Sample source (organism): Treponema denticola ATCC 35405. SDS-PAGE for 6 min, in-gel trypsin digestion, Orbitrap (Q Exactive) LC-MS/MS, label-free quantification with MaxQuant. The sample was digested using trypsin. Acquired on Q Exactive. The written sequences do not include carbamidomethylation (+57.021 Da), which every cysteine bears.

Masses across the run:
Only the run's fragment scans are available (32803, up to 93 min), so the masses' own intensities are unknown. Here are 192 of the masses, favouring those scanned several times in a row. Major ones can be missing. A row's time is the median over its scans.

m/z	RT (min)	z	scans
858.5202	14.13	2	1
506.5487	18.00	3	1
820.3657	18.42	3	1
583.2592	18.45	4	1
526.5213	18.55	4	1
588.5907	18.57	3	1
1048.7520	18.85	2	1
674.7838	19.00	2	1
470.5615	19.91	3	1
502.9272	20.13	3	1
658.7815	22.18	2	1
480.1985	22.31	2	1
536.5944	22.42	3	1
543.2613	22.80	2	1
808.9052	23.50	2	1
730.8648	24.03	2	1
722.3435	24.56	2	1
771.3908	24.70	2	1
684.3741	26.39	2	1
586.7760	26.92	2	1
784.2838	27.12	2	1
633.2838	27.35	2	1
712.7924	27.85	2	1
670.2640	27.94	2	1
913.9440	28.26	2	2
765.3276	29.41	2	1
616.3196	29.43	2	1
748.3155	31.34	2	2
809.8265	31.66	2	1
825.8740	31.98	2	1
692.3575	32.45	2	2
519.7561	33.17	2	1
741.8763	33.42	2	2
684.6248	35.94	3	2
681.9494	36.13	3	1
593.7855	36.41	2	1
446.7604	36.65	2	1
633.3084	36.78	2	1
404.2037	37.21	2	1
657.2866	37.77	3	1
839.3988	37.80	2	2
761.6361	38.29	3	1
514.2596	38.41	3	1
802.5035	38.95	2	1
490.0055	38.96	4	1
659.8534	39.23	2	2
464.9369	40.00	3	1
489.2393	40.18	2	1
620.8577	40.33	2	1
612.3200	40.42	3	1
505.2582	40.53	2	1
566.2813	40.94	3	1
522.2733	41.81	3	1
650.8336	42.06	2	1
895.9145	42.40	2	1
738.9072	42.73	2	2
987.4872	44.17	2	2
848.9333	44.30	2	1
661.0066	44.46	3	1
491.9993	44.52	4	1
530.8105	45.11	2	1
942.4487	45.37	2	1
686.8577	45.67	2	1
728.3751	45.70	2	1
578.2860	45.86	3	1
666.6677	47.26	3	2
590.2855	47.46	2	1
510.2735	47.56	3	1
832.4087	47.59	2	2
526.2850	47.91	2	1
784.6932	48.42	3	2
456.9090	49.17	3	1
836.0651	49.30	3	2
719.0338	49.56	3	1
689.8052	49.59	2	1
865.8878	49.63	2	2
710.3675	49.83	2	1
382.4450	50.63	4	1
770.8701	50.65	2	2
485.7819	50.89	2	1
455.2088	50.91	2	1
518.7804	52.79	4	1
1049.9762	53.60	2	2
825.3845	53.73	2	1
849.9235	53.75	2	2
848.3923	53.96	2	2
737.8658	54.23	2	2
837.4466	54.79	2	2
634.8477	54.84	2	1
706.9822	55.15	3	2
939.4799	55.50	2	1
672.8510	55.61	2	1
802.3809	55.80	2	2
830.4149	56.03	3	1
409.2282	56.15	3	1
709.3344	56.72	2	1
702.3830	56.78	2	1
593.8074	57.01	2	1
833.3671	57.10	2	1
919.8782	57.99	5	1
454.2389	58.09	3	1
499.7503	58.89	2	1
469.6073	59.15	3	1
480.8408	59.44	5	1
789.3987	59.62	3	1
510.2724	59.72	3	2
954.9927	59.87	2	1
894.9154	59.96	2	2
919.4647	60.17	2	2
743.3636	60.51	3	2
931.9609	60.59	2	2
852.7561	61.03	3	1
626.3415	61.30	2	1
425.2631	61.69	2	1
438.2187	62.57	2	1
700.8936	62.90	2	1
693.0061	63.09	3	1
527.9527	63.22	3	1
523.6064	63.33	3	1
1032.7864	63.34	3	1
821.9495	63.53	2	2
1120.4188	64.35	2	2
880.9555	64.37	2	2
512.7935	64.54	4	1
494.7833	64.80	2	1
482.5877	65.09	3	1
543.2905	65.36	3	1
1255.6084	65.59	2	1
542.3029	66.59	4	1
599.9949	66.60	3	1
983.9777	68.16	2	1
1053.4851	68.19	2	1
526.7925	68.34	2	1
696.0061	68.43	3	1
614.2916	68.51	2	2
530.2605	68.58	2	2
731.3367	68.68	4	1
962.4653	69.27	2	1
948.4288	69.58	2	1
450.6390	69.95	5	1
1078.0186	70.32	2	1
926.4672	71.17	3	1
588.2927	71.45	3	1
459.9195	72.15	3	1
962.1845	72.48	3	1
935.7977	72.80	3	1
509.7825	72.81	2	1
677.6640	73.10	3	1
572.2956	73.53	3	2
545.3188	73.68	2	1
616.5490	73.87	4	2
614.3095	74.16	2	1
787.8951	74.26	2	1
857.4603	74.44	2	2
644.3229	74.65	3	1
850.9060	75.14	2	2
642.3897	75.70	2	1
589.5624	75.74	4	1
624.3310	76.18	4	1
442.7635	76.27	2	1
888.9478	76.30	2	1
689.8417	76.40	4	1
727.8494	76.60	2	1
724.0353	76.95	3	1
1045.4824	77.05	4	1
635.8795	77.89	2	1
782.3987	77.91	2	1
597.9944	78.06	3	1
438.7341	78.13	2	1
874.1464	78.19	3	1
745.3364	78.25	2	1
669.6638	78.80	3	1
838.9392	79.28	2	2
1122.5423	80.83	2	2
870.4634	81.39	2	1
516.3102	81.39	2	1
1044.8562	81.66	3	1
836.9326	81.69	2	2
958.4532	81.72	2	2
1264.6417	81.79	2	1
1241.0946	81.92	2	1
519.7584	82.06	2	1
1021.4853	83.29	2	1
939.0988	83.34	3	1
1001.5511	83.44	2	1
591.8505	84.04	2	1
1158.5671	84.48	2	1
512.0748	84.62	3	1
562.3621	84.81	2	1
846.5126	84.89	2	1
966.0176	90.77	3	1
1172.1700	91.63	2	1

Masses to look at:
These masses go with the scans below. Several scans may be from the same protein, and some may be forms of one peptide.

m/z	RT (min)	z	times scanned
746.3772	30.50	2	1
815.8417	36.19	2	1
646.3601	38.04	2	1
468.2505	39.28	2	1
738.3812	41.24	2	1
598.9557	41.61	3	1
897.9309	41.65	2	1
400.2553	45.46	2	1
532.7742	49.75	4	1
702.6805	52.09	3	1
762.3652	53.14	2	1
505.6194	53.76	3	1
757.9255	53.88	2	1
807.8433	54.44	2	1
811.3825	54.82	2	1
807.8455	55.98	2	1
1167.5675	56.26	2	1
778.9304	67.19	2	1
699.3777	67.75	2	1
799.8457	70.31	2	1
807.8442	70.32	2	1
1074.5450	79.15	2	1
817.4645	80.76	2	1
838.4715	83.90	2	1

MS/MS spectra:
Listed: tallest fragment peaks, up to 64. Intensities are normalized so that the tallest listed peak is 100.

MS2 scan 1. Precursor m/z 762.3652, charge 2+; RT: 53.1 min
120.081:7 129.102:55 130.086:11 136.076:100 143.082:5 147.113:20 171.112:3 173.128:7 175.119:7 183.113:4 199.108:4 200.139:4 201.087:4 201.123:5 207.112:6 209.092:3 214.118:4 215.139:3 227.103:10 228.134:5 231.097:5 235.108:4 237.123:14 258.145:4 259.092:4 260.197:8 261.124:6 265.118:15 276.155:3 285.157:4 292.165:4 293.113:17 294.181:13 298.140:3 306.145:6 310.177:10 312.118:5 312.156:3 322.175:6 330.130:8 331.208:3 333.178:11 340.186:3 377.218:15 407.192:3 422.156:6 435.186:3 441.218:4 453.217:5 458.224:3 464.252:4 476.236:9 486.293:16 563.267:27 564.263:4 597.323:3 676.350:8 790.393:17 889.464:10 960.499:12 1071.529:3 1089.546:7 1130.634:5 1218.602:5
Proposed peptides:
1) AAYEEAVNISE(+14.02)GEK (prob. 90%)
Protein: SPFH domain/Band 7 family protein (TDE_0704, Q73PU2)
Fragment matches: {"immonium Y": 136.08, "y1-H2O": 129.10, "y5": 563.27, "y1": 147.11, "internal-YE": 293.11, "y7": 790.39, "internal-YE-CO": 265.12, "y9": 960.50, "y3": 333.18, "y1-NH3": 130.09, "y8": 889.46, "y4": 476.24, "y6": 676.35, "internal-EEA": 330.13, "y10": 1089.55, "internal-IS-CO": 173.13, "internal-YEE": 422.16, "internal-AY-CO": 207.11, "b3": 306.15, "b2": 143.08, "internal-IS": 201.12, "internal-EEA-H2O": 312.12, "internal-NI": 228.13, "internal-SE(+14.02)": 231.10, "internal-NI-CO": 200.14, "internal-VN": 214.12, "internal-EA": 201.09, "internal-AVN": 285.16, "y2-H2O": 258.15, "internal-EE": 259.09, "internal-IS-H2O": 183.11, "internal-AY": 235.11, "y4-H2O": 458.22, "internal-AV": 171.11, "a4": 407.19, "y2": 276.16, "b4": 435.19, "y10-H2O": 1071.53}

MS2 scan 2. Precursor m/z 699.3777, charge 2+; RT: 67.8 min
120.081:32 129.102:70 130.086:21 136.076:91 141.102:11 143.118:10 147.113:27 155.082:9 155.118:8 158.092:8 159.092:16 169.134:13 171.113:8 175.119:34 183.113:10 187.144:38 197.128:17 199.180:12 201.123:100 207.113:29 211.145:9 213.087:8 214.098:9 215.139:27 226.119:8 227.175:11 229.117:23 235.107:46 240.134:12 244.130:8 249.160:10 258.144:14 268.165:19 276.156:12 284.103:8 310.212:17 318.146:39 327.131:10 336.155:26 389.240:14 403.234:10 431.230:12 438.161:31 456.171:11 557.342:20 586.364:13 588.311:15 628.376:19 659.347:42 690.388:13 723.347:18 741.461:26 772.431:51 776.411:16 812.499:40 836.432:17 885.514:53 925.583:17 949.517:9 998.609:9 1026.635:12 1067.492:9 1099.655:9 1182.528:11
Proposed peptides:
1) YATILLAQTTM(+15.99)R (prob. 99%)
Protein: SPFH domain/Band 7 family protein (TDE_0704, Q73PU2)
Fragment matches: {"immonium Y": 136.08, "y8-CH4SO": 885.51, "y7-CH4SO": 772.43, "b2": 235.11, "y6-CH4SO": 659.35, "b3-H2O": 318.15, "y1": 175.12, "a2": 207.11, "b3": 336.16, "y6": 723.35, "y7": 836.43, "y5-CH4SO": 588.31, "b4-H2O": 431.23, "y10-CH4SO": 1099.66, "y8": 949.52, "y1-NH3": 158.09}

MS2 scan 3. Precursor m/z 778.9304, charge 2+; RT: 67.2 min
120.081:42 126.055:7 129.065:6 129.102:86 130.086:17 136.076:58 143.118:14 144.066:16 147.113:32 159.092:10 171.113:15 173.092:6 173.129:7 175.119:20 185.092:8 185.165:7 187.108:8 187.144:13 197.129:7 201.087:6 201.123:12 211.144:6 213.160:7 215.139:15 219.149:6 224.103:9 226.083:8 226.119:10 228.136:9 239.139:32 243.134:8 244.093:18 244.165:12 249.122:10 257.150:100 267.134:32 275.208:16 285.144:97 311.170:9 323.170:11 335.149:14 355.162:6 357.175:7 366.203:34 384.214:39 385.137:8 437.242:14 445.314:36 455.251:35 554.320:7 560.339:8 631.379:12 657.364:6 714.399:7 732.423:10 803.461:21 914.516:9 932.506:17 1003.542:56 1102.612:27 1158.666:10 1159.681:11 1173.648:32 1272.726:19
Proposed peptides:
1) (+42.01)-EIVAVAEATADGIKK (prob. 65%)
2) none of these (prob. 35%)
Protein: SPFH domain/Band 7 family protein (TDE_0704, Q73PU2), if the peptide is right
Fragment matches: {"a2": 257.15, "b2": 285.14, "y1-H2O": 129.10, "y10": 1003.54, "b3": 384.21, "y4": 445.31, "b4": 455.25, "b3-H2O": 366.20, "b2-H2O": 267.13, "y12": 1173.65, "y1": 147.11, "y11": 1102.61, "y8": 803.46, "y13": 1272.73, "internal-ADG": 244.09, "y9": 932.51, "y1-NH3": 130.09, "y2": 275.21, "a1": 144.07, "internal-VA": 171.11, "internal-VA-CO": 143.12, "b4-H2O": 437.24, "y6": 631.38, "y7": 732.42, "y5": 560.34, "internal-IV": 213.16, "internal-ADGI": 357.18, "internal-IV-CO": 185.17, "b5": 554.32, "internal-AT": 173.09, "internal-AE": 201.09}

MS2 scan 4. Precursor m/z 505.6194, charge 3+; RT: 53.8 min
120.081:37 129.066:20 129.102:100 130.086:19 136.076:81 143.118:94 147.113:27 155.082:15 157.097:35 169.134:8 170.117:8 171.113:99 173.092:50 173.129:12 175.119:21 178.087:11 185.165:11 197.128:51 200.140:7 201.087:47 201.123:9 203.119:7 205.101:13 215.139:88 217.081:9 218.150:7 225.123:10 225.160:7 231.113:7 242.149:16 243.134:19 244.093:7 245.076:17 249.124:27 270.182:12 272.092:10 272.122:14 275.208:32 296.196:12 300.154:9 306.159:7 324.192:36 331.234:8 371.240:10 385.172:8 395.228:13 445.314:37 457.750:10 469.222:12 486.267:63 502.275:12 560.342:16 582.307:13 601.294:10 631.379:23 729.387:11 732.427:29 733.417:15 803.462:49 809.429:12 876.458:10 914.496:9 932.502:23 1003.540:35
Proposed peptides:
1) EIVAVAEATADGIKK (prob. 99%)
Protein: SPFH domain/Band 7 family protein (TDE_0704, Q73PU2)
Fragment matches: {"y1-H2O": 129.10, "a2": 215.14, "y8": 803.46, "y4": 445.31, "b3-H2O": 324.19, "y10": 1003.54, "y2": 275.21, "y7": 732.43, "y1": 147.11, "y9": 932.50, "y6": 631.38, "b2": 243.13, "y1-NH3": 130.09, "y5": 560.34, "internal-AVA": 242.15, "internal-AEA": 272.12, "b4-H2O": 395.23, "internal-VAV": 270.18, "y10++": 502.28, "y9-H2O++": 457.75, "b2-H2O": 225.12, "internal-VAE": 300.15, "y9-H2O": 914.50, "internal-ADG": 244.09}

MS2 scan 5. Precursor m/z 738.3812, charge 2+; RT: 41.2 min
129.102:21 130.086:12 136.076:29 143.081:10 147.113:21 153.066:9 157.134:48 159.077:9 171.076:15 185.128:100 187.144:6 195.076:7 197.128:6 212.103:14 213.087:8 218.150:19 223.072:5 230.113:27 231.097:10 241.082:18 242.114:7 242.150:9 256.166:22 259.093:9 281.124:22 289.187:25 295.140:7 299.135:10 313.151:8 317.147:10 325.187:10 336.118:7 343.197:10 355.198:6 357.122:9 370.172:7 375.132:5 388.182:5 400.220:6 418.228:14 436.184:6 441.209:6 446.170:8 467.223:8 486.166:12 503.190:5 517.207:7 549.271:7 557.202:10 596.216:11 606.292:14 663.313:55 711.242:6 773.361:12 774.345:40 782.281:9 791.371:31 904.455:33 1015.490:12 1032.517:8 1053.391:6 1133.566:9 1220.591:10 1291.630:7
Proposed peptides:
1) IAASTQIQGGMEAAK (prob. 99%)
Protein: SPFH domain/Band 7 family protein (TDE_0704, Q73PU2)
Fragment matches: {"b2": 185.13, "y7": 663.31, "a2": 157.13, "y8-NH3": 774.35, "y9": 904.46, "y8": 791.37, "internal-TQ": 230.11, "y3": 289.19, "b3": 256.17, "y1-H2O": 129.10, "y1": 147.11, "y2": 218.15, "internal-TQ-H2O": 212.10, "y4": 418.23, "y6": 606.29, "y8-H2O": 773.36, "y10-NH3": 1015.49, "y1-NH3": 130.09, "internal-STQ-H2O": 299.14, "internal-AA": 143.08, "b4": 343.20, "internal-STQ": 317.15, "b4-H2O": 325.19, "y12": 1220.59, "internal-AS": 159.08, "internal-QI": 242.15, "y11": 1133.57, "y10": 1032.52, "y5": 549.27, "y13": 1291.63, "y4-H2O": 400.22, "internal-ASTQ": 388.18, "internal-GGME": 375.13}

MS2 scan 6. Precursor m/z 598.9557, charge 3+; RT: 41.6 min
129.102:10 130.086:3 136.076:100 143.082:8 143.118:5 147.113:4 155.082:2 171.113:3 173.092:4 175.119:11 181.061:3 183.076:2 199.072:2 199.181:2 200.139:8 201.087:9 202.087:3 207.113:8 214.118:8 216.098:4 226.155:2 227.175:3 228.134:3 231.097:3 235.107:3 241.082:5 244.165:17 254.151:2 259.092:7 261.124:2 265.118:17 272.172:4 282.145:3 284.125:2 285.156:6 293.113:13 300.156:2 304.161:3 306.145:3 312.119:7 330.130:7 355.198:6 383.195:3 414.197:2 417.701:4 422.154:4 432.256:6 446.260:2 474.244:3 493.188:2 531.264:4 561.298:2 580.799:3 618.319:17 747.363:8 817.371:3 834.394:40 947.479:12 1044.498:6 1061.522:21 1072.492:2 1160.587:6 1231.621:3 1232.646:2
Compared with scan 1, this peptide measures about 271.13 Da heavier. The peaks in common include that scan's b2 and b3. Moved by the same mass: scan 1's y4 to 747.36 (y6 here), y5 to 834.39 (y7 here), y6 to 947.48 (y8 here), y7 to 1061.52 (y9 here), y8 to 1160.59 (y10 here).
Proposed peptides:
1) AAYEEAVNISEGEKER (prob. 99%)
Protein: SPFH domain/Band 7 family protein (TDE_0704, Q73PU2)
Fragment matches: {"immonium Y": 136.08, "y7": 834.39, "y9": 1061.52, "internal-YE-CO": 265.12, "y5": 618.32, "internal-YE": 293.11, "y8": 947.48, "y1": 175.12, "internal-EA": 201.09, "internal-VN": 214.12, "y6": 747.36, "internal-AY-CO": 207.11, "internal-NI-CO": 200.14, "b2": 143.08, "internal-EEA": 330.13, "internal-EE": 259.09, "internal-EEA-H2O": 312.12, "internal-AVN": 285.16, "y3": 432.26, "y9-NH3": 1044.50, "y10": 1160.59, "internal-AV-CO": 143.12, "internal-EE-H2O": 241.08, "y7++": 417.70, "internal-YEE": 422.15, "internal-EA-CO": 173.09, "y9++": 531.26, "y11": 1231.62, "internal-AV": 171.11, "internal-EE-CO": 231.10, "y10++": 580.80, "internal-NI": 228.13, "y7-NH3": 817.37, "b3": 306.15, "internal-AY": 235.11, "y2": 304.16, "y8++": 474.24, "internal-EAV-H2O": 282.15, "internal-EA-H2O": 183.08, "internal-EAVN": 414.20, "internal-EAV": 300.16, "y4": 561.30}

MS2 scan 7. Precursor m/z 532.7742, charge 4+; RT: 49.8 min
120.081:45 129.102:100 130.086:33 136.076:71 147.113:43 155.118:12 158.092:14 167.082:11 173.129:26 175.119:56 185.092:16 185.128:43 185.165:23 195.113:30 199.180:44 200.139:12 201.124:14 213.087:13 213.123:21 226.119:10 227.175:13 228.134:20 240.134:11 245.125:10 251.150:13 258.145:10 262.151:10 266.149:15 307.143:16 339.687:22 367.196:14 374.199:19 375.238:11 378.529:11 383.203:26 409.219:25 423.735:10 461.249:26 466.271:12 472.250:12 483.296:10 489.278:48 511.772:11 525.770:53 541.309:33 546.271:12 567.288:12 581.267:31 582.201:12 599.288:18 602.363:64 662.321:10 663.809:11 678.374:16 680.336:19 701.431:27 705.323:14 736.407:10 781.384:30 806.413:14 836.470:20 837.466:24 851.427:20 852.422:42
Proposed peptides:
1) RAEIAHSVGEM(+15.99)ETVINLSR (prob. 99%)
Protein: SPFH domain/Band 7 family protein (TDE_0704, Q73PU2)
Fragment matches: {"y5": 602.36, "y1": 175.12, "b10++": 525.77, "y4": 489.28, "b5": 541.31, "y6": 701.43, "b7++": 383.20, "b9++": 461.25, "internal-IAHS": 409.22, "b6++": 339.69, "b7-H2O++": 374.20, "b11++": 599.29, "b6": 678.37, "y1-NH3": 158.09, "b13-H2O++": 705.32, "y4-NH3": 472.25, "y3": 375.24, "b12++": 663.81, "y2-NH3": 245.13, "b8-H2O++": 423.74, "y2": 262.15}

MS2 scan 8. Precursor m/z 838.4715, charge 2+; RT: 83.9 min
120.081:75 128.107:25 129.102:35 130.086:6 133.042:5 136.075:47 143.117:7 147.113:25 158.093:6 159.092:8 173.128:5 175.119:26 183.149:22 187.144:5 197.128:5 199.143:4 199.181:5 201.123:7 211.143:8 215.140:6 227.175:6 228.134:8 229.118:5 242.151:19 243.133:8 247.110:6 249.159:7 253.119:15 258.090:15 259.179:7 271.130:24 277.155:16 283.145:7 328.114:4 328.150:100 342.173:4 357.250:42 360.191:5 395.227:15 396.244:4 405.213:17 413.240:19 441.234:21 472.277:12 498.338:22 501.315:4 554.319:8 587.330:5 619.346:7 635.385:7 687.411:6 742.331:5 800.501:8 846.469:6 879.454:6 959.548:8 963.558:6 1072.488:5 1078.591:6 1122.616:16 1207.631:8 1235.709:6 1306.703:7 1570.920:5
Proposed peptides:
1) (+42.01)-IDGILYLQVFDPIK (prob. 85%)
2) none of these (prob. 15%)
Protein: SPFH domain/Band 7 family protein (TDE_0704, Q73PU2)
Fragment matches: {"b3": 328.15, "immonium F": 120.08, "immonium Y": 136.08, "y3": 357.25, "y1-H2O": 129.10, "a1": 128.11, "y1": 147.11, "b2": 271.13, "internal-PI-CO": 183.15, "b4": 441.23, "internal-LQ": 242.15, "a4": 413.24, "internal-YLQ": 405.21, "y9": 1122.62, "internal-LY": 277.16, "b2-H2O": 253.12, "y4": 472.28, "internal-QV": 228.13, "a2": 243.13, "internal-PI": 211.14, "b5": 554.32, "y8": 959.55, "internal-LY-CO": 249.16, "y5": 619.35, "y1-NH3": 130.09, "y10": 1235.71, "y7": 846.47, "internal-IL": 227.18, "internal-IL-CO": 199.18}

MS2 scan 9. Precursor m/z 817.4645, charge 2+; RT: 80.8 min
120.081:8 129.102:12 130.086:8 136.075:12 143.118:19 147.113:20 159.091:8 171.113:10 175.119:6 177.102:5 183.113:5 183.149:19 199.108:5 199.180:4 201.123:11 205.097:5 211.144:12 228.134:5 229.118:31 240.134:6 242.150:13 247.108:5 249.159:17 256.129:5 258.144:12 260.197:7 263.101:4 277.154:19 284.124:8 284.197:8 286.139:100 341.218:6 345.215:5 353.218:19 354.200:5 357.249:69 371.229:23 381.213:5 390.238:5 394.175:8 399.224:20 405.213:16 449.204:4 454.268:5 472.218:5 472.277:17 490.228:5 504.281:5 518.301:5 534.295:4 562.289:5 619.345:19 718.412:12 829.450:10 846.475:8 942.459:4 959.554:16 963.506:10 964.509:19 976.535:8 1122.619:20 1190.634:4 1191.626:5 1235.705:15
Against scan 8, the neutral mass is about 42.01 Da lighter. Recurring here: scan 8's y1, y3, y4, y5, y7, y8, y9 and y10. Shifted by that mass: scan 8's b2 to 229.12, b3 to 286.14, b4 to 399.22.
Proposed peptides:
1) IDGILYLQVFDPIK (prob. 99%)
Protein: SPFH domain/Band 7 family protein (TDE_0704, Q73PU2)
Fragment matches: {"b3": 286.14, "y3": 357.25, "b2": 229.12, "a4": 371.23, "y1": 147.11, "y9": 1122.62, "b4": 399.22, "y5": 619.35, "internal-PI-CO": 183.15, "internal-LY": 277.15, "internal-GI-CO": 143.12, "internal-LY-CO": 249.16, "y4": 472.28, "internal-YLQ": 405.21, "y8": 959.55, "y10": 1235.71, "internal-LQ": 242.15, "internal-PI": 211.14, "y6": 718.41, "a3": 258.14, "immonium Y": 136.08, "y1-H2O": 129.10, "a2": 201.12, "y7-NH3": 829.45, "internal-GI": 171.11, "internal-GIL": 284.20, "immonium F": 120.08, "y1-NH3": 130.09, "y7": 846.48, "y2": 260.20, "internal-LQV": 341.22, "internal-QVFD": 490.23, "internal-QV": 228.13, "internal-ILY": 390.24, "b4-H2O": 381.21, "y4-H2O": 454.27, "internal-YLQV": 504.28, "internal-LYLQ": 518.30, "internal-FD": 263.10}

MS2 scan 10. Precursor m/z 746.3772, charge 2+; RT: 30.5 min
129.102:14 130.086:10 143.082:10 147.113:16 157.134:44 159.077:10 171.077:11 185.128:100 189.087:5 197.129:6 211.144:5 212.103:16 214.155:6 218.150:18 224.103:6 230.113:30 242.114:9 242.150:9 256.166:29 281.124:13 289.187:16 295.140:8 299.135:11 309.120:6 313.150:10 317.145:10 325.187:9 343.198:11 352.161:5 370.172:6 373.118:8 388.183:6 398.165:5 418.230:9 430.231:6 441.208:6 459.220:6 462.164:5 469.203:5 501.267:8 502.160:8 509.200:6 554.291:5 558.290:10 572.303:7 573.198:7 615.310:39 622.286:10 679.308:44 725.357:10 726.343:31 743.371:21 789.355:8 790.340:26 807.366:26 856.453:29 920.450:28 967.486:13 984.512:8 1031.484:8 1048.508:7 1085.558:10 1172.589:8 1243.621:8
Relative to scan 5, the neutral mass is about 15.99 Da heavier. Recurring here: scan 5's b2, b3, b4, y1, y2, y3 and y4. Moved by the same mass: scan 5's y6 to 622.29, y7 to 679.31, y8 to 807.37, y9 to 920.45, y10 to 1048.51.
Proposed peptides:
1) IAASTQIQGGM(+15.99)EAAK (prob. 99%)
Protein: SPFH domain/Band 7 family protein (TDE_0704, Q73PU2)
Fragment matches: {"b2": 185.13, "a2": 157.13, "y7": 679.31, "y7-CH4SO": 615.31, "internal-TQ": 230.11, "y9-CH4SO": 856.45, "b3": 256.17, "y9": 920.45, "y8": 807.37, "y8-NH3": 790.34, "y8-CH4SO": 743.37, "y2": 218.15, "y1": 147.11, "internal-TQ-H2O": 212.10, "y3": 289.19, "y1-H2O": 129.10, "b4": 343.20, "internal-ST-H2O": 171.08, "internal-STQ-H2O": 299.14, "internal-STQ": 317.15, "y6-CH4SO": 558.29, "y1-NH3": 130.09, "y11-CH4SO": 1085.56, "internal-AS": 159.08, "y6": 622.29, "internal-AA": 143.08, "y4": 418.23, "b4-H2O": 325.19, "internal-QI": 242.15, "y12-CH4SO": 1172.59, "y5-CH4SO": 501.27, "y10-CH4SO": 984.51, "y8-H2O": 789.36, "y10-NH3": 1031.48, "y13-CH4SO": 1243.62, "b6": 572.30, "y10": 1048.51, "internal-ASTQ": 388.18, "internal-STQI": 430.23, "internal-QI-CO": 214.16, "b6-H2O": 554.29, "internal-ST": 189.09}

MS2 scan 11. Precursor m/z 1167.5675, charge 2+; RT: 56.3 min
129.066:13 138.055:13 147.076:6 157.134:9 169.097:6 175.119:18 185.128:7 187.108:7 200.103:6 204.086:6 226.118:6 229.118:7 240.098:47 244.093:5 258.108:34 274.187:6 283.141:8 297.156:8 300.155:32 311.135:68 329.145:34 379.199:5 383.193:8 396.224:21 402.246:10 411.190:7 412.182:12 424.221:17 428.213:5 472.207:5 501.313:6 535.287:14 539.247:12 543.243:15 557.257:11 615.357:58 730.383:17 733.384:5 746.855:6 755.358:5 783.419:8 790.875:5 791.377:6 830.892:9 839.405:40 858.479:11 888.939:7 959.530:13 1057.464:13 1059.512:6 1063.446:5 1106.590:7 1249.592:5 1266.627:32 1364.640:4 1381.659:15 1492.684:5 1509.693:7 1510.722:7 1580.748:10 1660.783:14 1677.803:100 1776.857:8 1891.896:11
Proposed peptides:
1) EQAIDVPAQDCFTKDNVQVR selected as M+1 (prob. 99%)
Protein: SPFH domain/Band 7 family protein (TDE_0704, Q73PU2)
Fragment matches: {"y14": 1677.80, "b3-H2O": 311.14, "y5": 615.36, "b2-H2O": 240.10, "y14++": 839.41, "b3": 329.15, "b2": 258.11, "y10": 1266.63, "internal-AID": 300.16, "internal-VPAQ": 396.22, "y1": 175.12, "b4-H2O": 424.22, "y6": 730.38, "y11": 1381.66, "y14-NH3": 1660.78, "y8": 959.53, "b5-H2O": 539.25, "internal-PAQD": 412.18, "y7": 858.48, "y16": 1891.90, "b5": 557.26, "y3": 402.25, "y13": 1580.75, "y14-NH3++": 830.89, "internal-AI-CO": 157.13, "internal-PAQ": 297.16, "internal-DVPA": 383.19, "y15": 1776.86, "internal-ID": 229.12, "y15++": 888.94, "y9": 1106.59, "internal-AI": 185.13, "y4": 501.31, "internal-QA": 200.10, "y2": 274.19, "y13++ isotope": 791.38, "internal-PA": 169.10, "internal-QAID": 428.21, "internal-QD": 244.09, "y10-NH3": 1249.59, "y13++": 790.88, "y12++": 755.36, "y12-NH3": 1492.68}

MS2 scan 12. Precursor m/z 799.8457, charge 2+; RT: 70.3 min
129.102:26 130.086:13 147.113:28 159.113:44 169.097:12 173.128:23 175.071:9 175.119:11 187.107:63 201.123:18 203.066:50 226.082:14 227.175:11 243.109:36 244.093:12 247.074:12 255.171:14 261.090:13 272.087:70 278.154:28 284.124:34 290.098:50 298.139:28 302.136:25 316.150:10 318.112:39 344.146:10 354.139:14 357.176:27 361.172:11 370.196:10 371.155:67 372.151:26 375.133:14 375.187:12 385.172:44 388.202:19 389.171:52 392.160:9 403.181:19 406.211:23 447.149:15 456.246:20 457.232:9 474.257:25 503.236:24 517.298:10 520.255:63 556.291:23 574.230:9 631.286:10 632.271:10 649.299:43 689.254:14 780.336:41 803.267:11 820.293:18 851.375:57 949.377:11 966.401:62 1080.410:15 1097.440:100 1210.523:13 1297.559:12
Proposed peptides:
1) VSDSIMDAMENQMK (prob. 99%)
Protein: SPFH domain/Band 7 family protein (TDE_0704, Q73PU2)
Fragment matches: {"y9": 1097.44, "internal-SDS-H2O": 272.09, "b4-H2O": 371.16, "b2": 187.11, "y4": 520.26, "y8": 966.40, "y7": 851.38, "b4": 389.17, "internal-SDS": 290.10, "internal-SD": 203.07, "a2": 159.11, "y5": 649.30, "y6": 780.34, "internal-MDA": 318.11, "internal-NQ": 243.11, "b3-H2O": 284.12, "internal-DSI-H2O": 298.14, "y2": 278.15, "y1": 147.11, "y1-H2O": 129.10, "internal-ENQ": 372.15, "b3": 302.14, "internal-SI-CO": 173.13, "y3": 406.21, "y3-H2O": 388.20, "internal-SDSI": 403.18, "internal-SI": 201.12, "y9-NH3": 1080.41, "internal-EN-H2O": 226.08, "internal-ENQ-H2O": 354.14, "internal-MEN": 375.13, "internal-ME": 261.09, "y1-NH3": 130.09, "y10": 1210.52, "internal-MD": 247.07, "internal-EN": 244.09, "b2-H2O": 169.10, "y11": 1297.56, "y8-NH3": 949.38, "a4": 361.17, "internal-DSI": 316.15, "y5-H2O": 631.29, "y5-NH3": 632.27, "internal-SD-CO": 175.07}

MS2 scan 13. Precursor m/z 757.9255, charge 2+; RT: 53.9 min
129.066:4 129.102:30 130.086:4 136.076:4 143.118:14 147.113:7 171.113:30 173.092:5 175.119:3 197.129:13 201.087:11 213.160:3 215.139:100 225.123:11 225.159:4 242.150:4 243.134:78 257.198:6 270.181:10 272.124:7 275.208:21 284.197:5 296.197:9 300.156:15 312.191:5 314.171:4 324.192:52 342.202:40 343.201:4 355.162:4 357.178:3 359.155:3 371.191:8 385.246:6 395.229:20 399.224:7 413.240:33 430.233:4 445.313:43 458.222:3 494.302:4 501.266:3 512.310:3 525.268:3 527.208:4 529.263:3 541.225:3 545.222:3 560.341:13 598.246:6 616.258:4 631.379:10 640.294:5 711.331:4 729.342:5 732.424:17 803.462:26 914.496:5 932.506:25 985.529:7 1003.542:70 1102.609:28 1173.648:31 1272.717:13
The same neutral mass as scan 4, in a different charge state and at about the same time. Shared peaks include scan 4's y2, y4, y5, y6, y7, y8, y9 and y10.
Proposed peptides:
1) EIVAVAEATADGIKK (prob. 99%)
Protein: SPFH domain/Band 7 family protein (TDE_0704, Q73PU2)
Fragment matches: {"a2": 215.14, "b2": 243.13, "y10": 1003.54, "b3-H2O": 324.19, "y4": 445.31, "b3": 342.20, "b4": 413.24, "y12": 1173.65, "y1-H2O": 129.10, "internal-VA": 171.11, "y11": 1102.61, "y8": 803.46, "y9": 932.51, "y2": 275.21, "b4-H2O": 395.23, "y7": 732.42, "internal-VAE": 300.16, "internal-VA-CO": 143.12, "y13": 1272.72, "y5": 560.34, "b2-H2O": 225.12, "internal-AE": 201.09, "y6": 631.38, "internal-VAV": 270.18, "internal-AVAE": 371.19, "internal-AEA": 272.12, "y10-H2O": 985.53, "y1": 147.11, "y2-H2O": 257.20, "a4": 385.25, "y9-H2O": 914.50, "internal-IVA": 284.20, "internal-AT": 173.09, "internal-AVA": 242.15, "y1-NH3": 130.09, "b5-H2O": 494.30, "internal-ATAD": 359.16, "internal-IV": 213.16, "b5": 512.31, "internal-ADGI": 357.18}

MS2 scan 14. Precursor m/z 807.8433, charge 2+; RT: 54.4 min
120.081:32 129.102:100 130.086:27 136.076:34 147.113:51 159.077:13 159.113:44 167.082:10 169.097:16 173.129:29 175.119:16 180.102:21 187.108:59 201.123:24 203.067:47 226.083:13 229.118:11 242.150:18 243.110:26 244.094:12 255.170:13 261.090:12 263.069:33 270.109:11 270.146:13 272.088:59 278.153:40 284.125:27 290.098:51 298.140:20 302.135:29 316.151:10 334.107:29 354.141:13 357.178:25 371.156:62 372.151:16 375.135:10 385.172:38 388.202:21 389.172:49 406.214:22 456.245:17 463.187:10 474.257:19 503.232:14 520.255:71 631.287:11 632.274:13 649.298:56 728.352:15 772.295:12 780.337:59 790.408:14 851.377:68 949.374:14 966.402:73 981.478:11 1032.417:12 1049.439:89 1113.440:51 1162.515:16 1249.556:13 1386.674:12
Compared with scan 12, the neutral mass is about 16.00 Da heavier. Recurring here: that scan's b3, b4, y1, y2, y3, y4, y6 and y7. Moved by the same mass: that scan's y9 to 1113.44.
Proposed peptides:
1) VSDSIM(+15.99)DAMENQMK (prob. 99%)
Protein: SPFH domain/Band 7 family protein (TDE_0704, Q73PU2)
Fragment matches: {"y1-H2O": 129.10, "y9-CH4SO": 1049.44, "b9": 966.40, "y4": 520.26, "y7": 851.38, "b4-H2O": 371.16, "internal-SDS-H2O": 272.09, "y6": 780.34, "b2": 187.11, "y1": 147.11, "internal-SDS": 290.10, "y9": 1113.44, "b4": 389.17, "internal-SD": 203.07, "a2": 159.11, "y2": 278.15, "internal-M(+15.99)D": 263.07, "internal-M(+15.99)DA": 334.11, "b3": 302.14, "internal-SI-CO": 173.13, "b3-H2O": 284.13, "y1-NH3": 130.09, "internal-NQ": 243.11, "internal-SI": 201.12, "y3": 406.21, "y3-H2O": 388.20, "internal-DSI-H2O": 298.14, "b2-H2O": 169.10, "internal-ENQ": 372.15, "y4-NH3": 503.23, "y8-NH3": 949.37, "y5-NH3": 632.27, "internal-ENQ-H2O": 354.14, "internal-EN-H2O": 226.08, "y11-CH4SO": 1249.56, "internal-ME": 261.09, "internal-EN": 244.09, "internal-DSI": 316.15, "internal-MEN": 375.14, "internal-DSIM(+15.99)": 463.19}

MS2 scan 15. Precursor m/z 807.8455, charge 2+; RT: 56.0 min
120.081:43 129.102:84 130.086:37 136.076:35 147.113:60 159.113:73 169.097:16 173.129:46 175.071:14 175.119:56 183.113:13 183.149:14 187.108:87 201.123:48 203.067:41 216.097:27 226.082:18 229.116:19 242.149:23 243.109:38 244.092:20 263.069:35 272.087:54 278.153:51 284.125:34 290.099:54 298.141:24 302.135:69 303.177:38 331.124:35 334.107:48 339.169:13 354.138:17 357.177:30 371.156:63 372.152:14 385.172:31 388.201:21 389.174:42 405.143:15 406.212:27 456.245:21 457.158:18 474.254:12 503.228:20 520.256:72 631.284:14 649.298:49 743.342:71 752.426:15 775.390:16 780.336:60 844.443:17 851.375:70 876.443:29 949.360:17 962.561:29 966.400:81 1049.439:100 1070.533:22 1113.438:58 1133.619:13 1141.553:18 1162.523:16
The same precursor as scan 14, but 2 min later. Shared peaks include that scan's b9, y1, y2, y3, y4, y6, y7 and y9.
Proposed peptides:
1) VSDSIM(+15.99)DAMENQMK (prob. 99%)
Protein: SPFH domain/Band 7 family protein (TDE_0704, Q73PU2)
Fragment matches: {"y9-CH4SO": 1049.44, "b2": 187.11, "y1-H2O": 129.10, "b9": 966.40, "a2": 159.11, "y4": 520.26, "y7": 851.38, "b3": 302.14, "b4-H2O": 371.16, "y1": 147.11, "y6": 780.34, "y9": 1113.44, "internal-SDS-H2O": 272.09, "internal-SDS": 290.10, "y2": 278.15, "internal-M(+15.99)DA": 334.11, "internal-SI": 201.12, "internal-SI-CO": 173.13, "internal-SD": 203.07, "internal-NQ": 243.11, "y1-NH3": 130.09, "internal-M(+15.99)D": 263.07, "b3-H2O": 284.13, "internal-EN-CO": 216.10, "y3": 406.21, "y3-H2O": 388.20, "internal-EN": 244.09, "y4-NH3": 503.23, "internal-EN-H2O": 226.08, "internal-ENQ-H2O": 354.14, "y10-CH4SO": 1162.52, "b2-H2O": 169.10, "internal-SD-CO": 175.07, "internal-ENQ": 372.15, "internal-SI-H2O": 183.11}

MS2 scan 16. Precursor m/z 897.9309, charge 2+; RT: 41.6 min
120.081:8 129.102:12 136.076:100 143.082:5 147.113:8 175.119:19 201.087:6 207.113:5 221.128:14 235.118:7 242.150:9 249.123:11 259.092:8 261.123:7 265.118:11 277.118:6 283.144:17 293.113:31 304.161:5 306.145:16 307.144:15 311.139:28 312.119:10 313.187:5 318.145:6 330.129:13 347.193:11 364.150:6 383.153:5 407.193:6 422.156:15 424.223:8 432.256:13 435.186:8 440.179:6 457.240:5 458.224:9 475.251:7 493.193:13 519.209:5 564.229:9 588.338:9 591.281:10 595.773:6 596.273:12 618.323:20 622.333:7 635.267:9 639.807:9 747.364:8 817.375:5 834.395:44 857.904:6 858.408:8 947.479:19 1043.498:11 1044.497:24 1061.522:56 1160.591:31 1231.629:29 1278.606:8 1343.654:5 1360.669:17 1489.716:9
The same neutral mass as scan 6, at another charge and at about the same time. The peaks in common include scan 6's y3, y5, y6, y7, y8, y9, y10 and y11.
Proposed peptides:
1) AAYEEAVNISEGEKER (prob. 99%)
Protein: SPFH domain/Band 7 family protein (TDE_0704, Q73PU2)
Fragment matches: {"immonium Y": 136.08, "y9": 1061.52, "y7": 834.40, "y10": 1160.59, "internal-YE": 293.11, "y11": 1231.63, "y9-NH3": 1044.50, "y5": 618.32, "y1": 175.12, "y8": 947.48, "y12": 1360.67, "b3": 306.15, "internal-YEE": 422.16, "y3": 432.26, "internal-EEA": 330.13, "internal-AYEE": 493.19, "internal-YE-CO": 265.12, "internal-EEA-H2O": 312.12, "b5": 564.23, "y13": 1489.72, "b6": 635.27, "y6": 747.36, "b4": 435.19, "internal-EE": 259.09, "internal-EA": 201.09, "internal-AYE": 364.15, "a4": 407.19, "b2": 143.08, "y12-NH3": 1343.65, "y2": 304.16, "y7-NH3": 817.38}

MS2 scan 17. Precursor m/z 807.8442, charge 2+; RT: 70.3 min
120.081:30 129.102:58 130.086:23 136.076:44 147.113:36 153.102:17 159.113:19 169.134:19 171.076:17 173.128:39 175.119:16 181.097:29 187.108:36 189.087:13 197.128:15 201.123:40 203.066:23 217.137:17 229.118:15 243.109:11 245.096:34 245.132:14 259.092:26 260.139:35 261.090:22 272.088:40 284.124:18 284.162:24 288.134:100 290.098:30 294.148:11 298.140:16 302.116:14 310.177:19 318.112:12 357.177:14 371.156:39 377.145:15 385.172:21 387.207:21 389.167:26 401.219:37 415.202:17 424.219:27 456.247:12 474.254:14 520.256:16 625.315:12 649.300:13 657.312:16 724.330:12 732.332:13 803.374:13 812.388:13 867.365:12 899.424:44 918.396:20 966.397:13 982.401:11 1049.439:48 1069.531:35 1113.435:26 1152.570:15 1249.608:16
The same precursor as scan 14, but 16 min later. A modification may sit on another residue here, which would move the fragments between the two sites. The peaks in common include scan 14's b2, b4, b9, y1, y4 and y9.
Proposed peptides:
1) VSDSIMDAM(+15.99)ENQMK (prob. 90%)
2) VSDSIM(+15.99)DAMENQMK (prob. 5%)
Positional isomers that this scan does not fully resolve.
Protein: SPFH domain/Band 7 family protein (TDE_0704, Q73PU2)
Fragment matches (top candidate): {"y1-H2O": 129.10, "y9-CH4SO": 1049.44, "b4-H2O": 371.16, "y1": 147.11, "b2": 187.11, "y9": 1113.44, "b4": 389.17, "y1-NH3": 130.09, "y8-CH4SO": 918.40, "a2": 159.11, "b3-H2O": 284.12, "y4": 520.26, "y5": 649.30, "y7-CH4SO": 803.37, "b9": 966.40, "y6-CH4SO": 732.33, "y7": 867.37, "y8": 982.40}

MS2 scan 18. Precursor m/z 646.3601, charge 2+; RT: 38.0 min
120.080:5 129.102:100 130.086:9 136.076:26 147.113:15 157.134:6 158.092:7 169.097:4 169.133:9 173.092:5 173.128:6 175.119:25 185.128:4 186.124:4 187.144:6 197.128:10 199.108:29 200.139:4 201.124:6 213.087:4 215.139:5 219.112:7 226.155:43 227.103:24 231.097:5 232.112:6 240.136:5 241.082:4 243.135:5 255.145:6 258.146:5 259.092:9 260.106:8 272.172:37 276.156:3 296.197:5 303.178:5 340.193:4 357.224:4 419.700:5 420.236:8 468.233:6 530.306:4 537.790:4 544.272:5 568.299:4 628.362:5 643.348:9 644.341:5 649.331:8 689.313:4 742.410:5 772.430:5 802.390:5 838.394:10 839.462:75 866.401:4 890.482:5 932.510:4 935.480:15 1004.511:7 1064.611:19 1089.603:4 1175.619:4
Proposed peptides:
1) VTRYEIQNIR (prob. 99%)
Protein: SPFH domain/Band 7 family protein (TDE_0704, Q73PU2)
Fragment matches: {"immonium Y": 136.08, "y1": 175.12, "b5": 649.33, "y1-NH3": 158.09, "b8": 1004.51, "a2": 173.13, "b2": 201.12, "y6": 772.43, "b7": 890.48, "b3": 357.22, "y9-NH3": 1175.62, "y8-NH3++": 537.79, "y4": 530.31, "b3-NH3": 340.19}

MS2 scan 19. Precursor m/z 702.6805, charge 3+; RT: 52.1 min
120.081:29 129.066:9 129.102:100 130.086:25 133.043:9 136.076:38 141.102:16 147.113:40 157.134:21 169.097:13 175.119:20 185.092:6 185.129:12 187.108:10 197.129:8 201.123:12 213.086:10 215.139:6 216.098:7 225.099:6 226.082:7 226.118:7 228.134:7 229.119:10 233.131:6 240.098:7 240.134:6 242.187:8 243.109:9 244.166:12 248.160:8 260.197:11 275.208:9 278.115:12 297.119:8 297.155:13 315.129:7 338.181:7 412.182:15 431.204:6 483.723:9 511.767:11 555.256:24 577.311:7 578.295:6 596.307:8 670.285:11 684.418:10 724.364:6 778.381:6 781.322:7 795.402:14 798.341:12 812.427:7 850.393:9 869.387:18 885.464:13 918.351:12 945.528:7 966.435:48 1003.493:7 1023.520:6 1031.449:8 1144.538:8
Proposed peptides:
1) QNLKEQAIDVPAQDCFTK selected as M+1 (prob. 98%)
Protein: SPFH domain/Band 7 family protein (TDE_0704, Q73PU2)
Fragment matches: {"y1-H2O": 129.10, "y8": 966.44, "y1": 147.11, "immonium F": 120.08, "y1-NH3": 130.09, "y4": 555.26, "y7": 869.39, "internal-PAQD": 412.18, "b7-NH3": 795.40, "internal-PAQ": 297.16, "y6": 798.34, "b9-H2O++": 511.77, "y5": 670.29, "y8++": 483.72, "b2": 243.11, "immonium C(cam)": 133.04, "y2": 248.16, "b5-NH3": 596.31, "b7": 812.43, "b3-H2O": 338.18, "y6-NH3": 781.32, "b2-NH3": 226.08, "internal-AQD": 315.13, "b2-H2O": 225.10, "b6-NH3": 724.36, "b9-NH3": 1023.52}

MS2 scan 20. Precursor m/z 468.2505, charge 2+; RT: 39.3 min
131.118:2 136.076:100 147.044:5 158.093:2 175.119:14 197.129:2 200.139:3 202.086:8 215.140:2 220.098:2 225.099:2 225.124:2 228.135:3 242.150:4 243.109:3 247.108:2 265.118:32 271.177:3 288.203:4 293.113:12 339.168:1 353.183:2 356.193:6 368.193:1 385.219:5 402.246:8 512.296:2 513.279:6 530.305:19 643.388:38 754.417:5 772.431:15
Against scan 18, this peptide measures about 356.22 Da lighter. Recurring here: that scan's y1, y4 and y6. Shifted by that mass: that scan's b5 to 293.11 (b2 here).
Proposed peptides:
1) YEIQNIR (prob. 99%)
Protein: SPFH domain/Band 7 family protein (TDE_0704, Q73PU2)
Fragment matches: {"immonium Y": 136.08, "y5": 643.39, "a2": 265.12, "y4": 530.31, "y6": 772.43, "y1": 175.12, "b2": 293.11, "y3": 402.25, "y4-NH3": 513.28, "internal-IQN": 356.19, "y6-H2O": 754.42, "y3-NH3": 385.22, "internal-IQ": 242.15, "y2": 288.20, "internal-NI-CO": 200.14, "internal-QN": 243.11, "y2-NH3": 271.18, "internal-NI": 228.14, "y1-NH3": 158.09, "y4-H2O": 512.30}

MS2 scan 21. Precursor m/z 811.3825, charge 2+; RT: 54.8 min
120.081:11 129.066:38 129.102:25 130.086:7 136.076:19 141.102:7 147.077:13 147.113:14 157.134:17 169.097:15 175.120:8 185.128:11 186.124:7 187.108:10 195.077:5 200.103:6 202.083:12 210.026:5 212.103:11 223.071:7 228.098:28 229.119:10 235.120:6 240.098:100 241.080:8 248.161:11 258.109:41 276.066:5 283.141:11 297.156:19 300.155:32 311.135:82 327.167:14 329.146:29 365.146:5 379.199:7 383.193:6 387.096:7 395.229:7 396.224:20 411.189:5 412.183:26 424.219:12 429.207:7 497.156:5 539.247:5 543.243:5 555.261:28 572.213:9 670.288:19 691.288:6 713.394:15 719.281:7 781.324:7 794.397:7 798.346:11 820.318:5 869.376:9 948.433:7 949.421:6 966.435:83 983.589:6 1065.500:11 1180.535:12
Proposed peptides:
1) EQAIDVPAQDCFTK (prob. 99%)
Protein: SPFH domain/Band 7 family protein (TDE_0704, Q73PU2)
Fragment matches: {"b2-H2O": 240.10, "y8": 966.44, "b3-H2O": 311.14, "b2": 258.11, "internal-AID": 300.16, "b3": 329.15, "y4": 555.26, "internal-PAQD": 412.18, "y1-H2O": 129.10, "internal-VPAQ": 396.22, "y5": 670.29, "internal-PAQ": 297.16, "internal-AI-CO": 157.13, "internal-PA": 169.10, "y1": 147.11, "y10": 1180.54, "b4-H2O": 424.22, "immonium F": 120.08, "internal-AI": 185.13, "y2": 248.16, "y9": 1065.50, "y6": 798.35, "internal-ID": 229.12, "y7": 869.38, "internal-PAQDC": 572.21, "b2-NH3": 241.08, "y3": 395.23, "internal-PAQDCF": 719.28, "y1-NH3": 130.09, "internal-PA-CO": 141.10, "y6-NH3": 781.32, "y8-H2O": 948.43, "internal-DVPA": 383.19, "internal-QA": 200.10, "internal-DC": 276.07, "b5-H2O": 539.25}

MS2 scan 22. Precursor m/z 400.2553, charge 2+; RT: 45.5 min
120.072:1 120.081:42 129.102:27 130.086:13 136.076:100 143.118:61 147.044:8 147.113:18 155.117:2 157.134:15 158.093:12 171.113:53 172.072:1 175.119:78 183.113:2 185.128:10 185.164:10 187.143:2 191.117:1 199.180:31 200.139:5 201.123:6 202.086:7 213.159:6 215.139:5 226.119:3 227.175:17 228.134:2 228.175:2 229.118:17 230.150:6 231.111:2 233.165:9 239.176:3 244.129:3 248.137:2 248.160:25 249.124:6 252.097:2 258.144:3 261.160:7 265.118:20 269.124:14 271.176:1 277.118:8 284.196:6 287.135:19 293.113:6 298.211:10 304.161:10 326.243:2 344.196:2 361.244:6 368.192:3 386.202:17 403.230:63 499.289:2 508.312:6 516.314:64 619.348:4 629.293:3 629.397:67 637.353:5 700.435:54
Proposed peptides:
1) VALIVER (prob. 99%)
Protein: SPFH domain/Band 7 family protein (TDE_0704, Q73PU2)
Fragment matches: {"y1": 175.12, "y5": 629.40, "y4": 516.31, "y3": 403.23, "a2": 143.12, "y6": 700.44, "b2": 171.11, "internal-LI-CO": 199.18, "y2-NH3": 287.14, "internal-VE": 229.12, "internal-LI": 227.18, "y3-NH3": 386.20, "internal-AL-CO": 157.13, "y1-NH3": 158.09, "internal-ALI": 298.21, "y2": 304.16, "internal-AL": 185.13, "internal-IV-CO": 185.16, "b3": 284.20, "internal-VE-CO": 201.12, "internal-IV": 213.16, "y4-NH3": 499.29, "internal-LIV": 326.24}

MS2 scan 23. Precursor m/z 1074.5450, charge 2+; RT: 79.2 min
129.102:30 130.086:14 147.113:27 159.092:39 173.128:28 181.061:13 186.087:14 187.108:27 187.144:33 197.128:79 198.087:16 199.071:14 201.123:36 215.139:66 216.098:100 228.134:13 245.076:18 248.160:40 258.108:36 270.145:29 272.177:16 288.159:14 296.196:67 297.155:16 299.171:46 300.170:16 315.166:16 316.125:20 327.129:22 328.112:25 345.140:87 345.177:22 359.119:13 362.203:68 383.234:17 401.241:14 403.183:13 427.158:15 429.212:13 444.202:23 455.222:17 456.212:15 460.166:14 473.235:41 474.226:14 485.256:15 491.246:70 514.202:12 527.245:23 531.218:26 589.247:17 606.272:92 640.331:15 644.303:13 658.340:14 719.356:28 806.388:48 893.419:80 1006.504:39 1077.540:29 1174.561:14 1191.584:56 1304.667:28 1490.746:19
Proposed peptides:
1) LTVSQEWINALSSIDENTK (prob. 99%)
Protein: SPFH domain/Band 7 family protein (TDE_0704, Q73PU2)
Fragment matches: {"internal-SQ": 216.10, "y5": 606.27, "internal-SQE": 345.14, "y8": 893.42, "b2-H2O": 197.13, "y4": 491.25, "y3": 362.20, "b3-H2O": 296.20, "b2": 215.14, "y11": 1191.58, "y7": 806.39, "internal-INA": 299.17, "y4-H2O": 473.24, "y2": 248.16, "y9": 1006.50, "immonium W": 159.09, "internal-QE": 258.11, "internal-TV": 201.12, "a2": 187.14, "y1-H2O": 129.10, "y10": 1077.54, "internal-TV-CO": 173.13, "y12": 1304.67, "y6": 719.36, "y1": 147.11, "internal-VS": 187.11, "internal-SQEW": 531.22, "y3-NH3": 345.18, "internal-SQE-H2O": 327.13, "y13": 1490.75, "internal-DE": 245.08, "y5-NH3": 589.25, "internal-WI-CO": 272.18, "internal-VSQ": 315.17, "internal-VSQ-H2O": 297.16, "internal-SQ-H2O": 198.09, "internal-WI": 300.17, "b6-H2O": 640.33, "y11-NH3": 1174.56, "b6": 658.34, "internal-NA": 186.09, "b4": 401.24, "y1-NH3": 130.09, "internal-DENT": 460.17, "internal-SSID": 403.18, "internal-IN": 228.13, "internal-DEN": 359.12, "internal-EWI": 429.21}

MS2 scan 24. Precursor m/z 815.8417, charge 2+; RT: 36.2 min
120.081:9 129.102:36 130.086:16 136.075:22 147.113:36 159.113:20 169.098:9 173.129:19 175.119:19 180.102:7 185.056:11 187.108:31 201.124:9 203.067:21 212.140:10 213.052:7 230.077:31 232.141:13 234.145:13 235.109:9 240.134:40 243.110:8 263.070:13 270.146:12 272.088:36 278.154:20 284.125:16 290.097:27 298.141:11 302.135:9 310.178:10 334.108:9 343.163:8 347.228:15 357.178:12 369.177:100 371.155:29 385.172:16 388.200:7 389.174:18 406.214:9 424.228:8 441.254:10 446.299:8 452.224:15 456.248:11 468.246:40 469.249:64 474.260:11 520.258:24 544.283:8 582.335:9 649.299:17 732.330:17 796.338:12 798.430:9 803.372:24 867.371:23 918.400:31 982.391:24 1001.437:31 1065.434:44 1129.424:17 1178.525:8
Against scan 15, the neutral mass is about 15.99 Da heavier. Shared peaks include that scan's b2, b3, y1, y2, y3 and y4. Shifted by that mass: that scan's b9 to 982.39, y6 to 796.34, y7 to 867.37, y9 to 1129.42.
Proposed peptides:
1) VSDSIM(+15.99)DAM(+15.99)ENQMK (prob. 99%)
Protein: SPFH domain/Band 7 family protein (TDE_0704, Q73PU2)
Fragment matches: {"y9-CH4SO": 1065.43, "y1-H2O": 129.10, "y1": 147.11, "internal-SDS-H2O": 272.09, "y8-CH4SO": 918.40, "b2": 187.11, "b4-H2O": 371.16, "internal-SDS": 290.10, "y7-CH4SO": 803.37, "y4": 520.26, "b9": 982.39, "y7": 867.37, "y2": 278.15, "a2": 159.11, "b4": 389.17, "y5": 649.30, "y9": 1129.42, "y1-NH3": 130.09, "b3-H2O": 284.13, "y6": 796.34, "internal-M(+15.99)DA": 334.11, "b2-H2O": 169.10, "b3": 302.14, "y3": 406.21, "y10-CH4SO": 1178.53, "y3-H2O": 388.20}

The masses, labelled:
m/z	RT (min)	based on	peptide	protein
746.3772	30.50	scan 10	IAASTQIQGGM(+15.99)EAAK	SPFH domain/Band 7 family protein (Q73PU2)
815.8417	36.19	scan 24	VSDSIM(+15.99)DAM(+15.99)ENQMK	SPFH domain/Band 7 family protein (Q73PU2)
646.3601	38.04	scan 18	VTRYEIQNIR	SPFH domain/Band 7 family protein (Q73PU2)
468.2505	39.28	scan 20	YEIQNIR	SPFH domain/Band 7 family protein (Q73PU2)
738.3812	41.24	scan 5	IAASTQIQGGMEAAK	SPFH domain/Band 7 family protein (Q73PU2)
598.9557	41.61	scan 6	AAYEEAVNISEGEKER	SPFH domain/Band 7 family protein (Q73PU2)
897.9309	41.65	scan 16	AAYEEAVNISEGEKER	SPFH domain/Band 7 family protein (Q73PU2)
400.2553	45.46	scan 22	VALIVER	SPFH domain/Band 7 family protein (Q73PU2)
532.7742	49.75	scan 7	RAEIAHSVGEM(+15.99)ETVINLSR	SPFH domain/Band 7 family protein (Q73PU2)
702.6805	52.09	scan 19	QNLKEQAIDVPAQDCFTK selected as M+1	SPFH domain/Band 7 family protein (Q73PU2)
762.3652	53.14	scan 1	AAYEEAVNISE(+14.02)GEK	SPFH domain/Band 7 family protein (Q73PU2)
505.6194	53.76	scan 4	EIVAVAEATADGIKK	SPFH domain/Band 7 family protein (Q73PU2)
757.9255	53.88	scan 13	EIVAVAEATADGIKK	SPFH domain/Band 7 family protein (Q73PU2)
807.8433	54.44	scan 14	VSDSIM(+15.99)DAMENQMK	SPFH domain/Band 7 family protein (Q73PU2)
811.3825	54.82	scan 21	EQAIDVPAQDCFTK	SPFH domain/Band 7 family protein (Q73PU2)
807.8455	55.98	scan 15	VSDSIM(+15.99)DAMENQMK	SPFH domain/Band 7 family protein (Q73PU2)
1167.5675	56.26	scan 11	EQAIDVPAQDCFTKDNVQVR selected as M+1	SPFH domain/Band 7 family protein (Q73PU2)
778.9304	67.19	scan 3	(+42.01)-EIVAVAEATADGIKK (uncertain)	SPFH domain/Band 7 family protein (Q73PU2), if the peptide is right
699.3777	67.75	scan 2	YATILLAQTTM(+15.99)R	SPFH domain/Band 7 family protein (Q73PU2)
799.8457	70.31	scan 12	VSDSIMDAMENQMK	SPFH domain/Band 7 family protein (Q73PU2)
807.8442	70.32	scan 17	VSDSIMDAM(+15.99)ENQMK (site uncertain)	SPFH domain/Band 7 family protein (Q73PU2)
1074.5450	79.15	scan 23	LTVSQEWINALSSIDENTK	SPFH domain/Band 7 family protein (Q73PU2)
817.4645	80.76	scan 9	IDGILYLQVFDPIK	SPFH domain/Band 7 family protein (Q73PU2)
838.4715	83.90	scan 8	(+42.01)-IDGILYLQVFDPIK	SPFH domain/Band 7 family protein (Q73PU2)

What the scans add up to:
- Scans 1, 2, 4, 5, 6, 7, 8, 9, 10, 11, 12, 13, 14, 15, 16, 17, 18, 19, 20, 21, 22, 23 and 24: 15 peptides of SPFH domain/Band 7 family protein (TDE_0704, Q73PU2). These scans cover residues 33-39, 65-102, 112-123, 160-183, 189-223 and 234-282 of its 305 residues. Scan 3 may belong here too.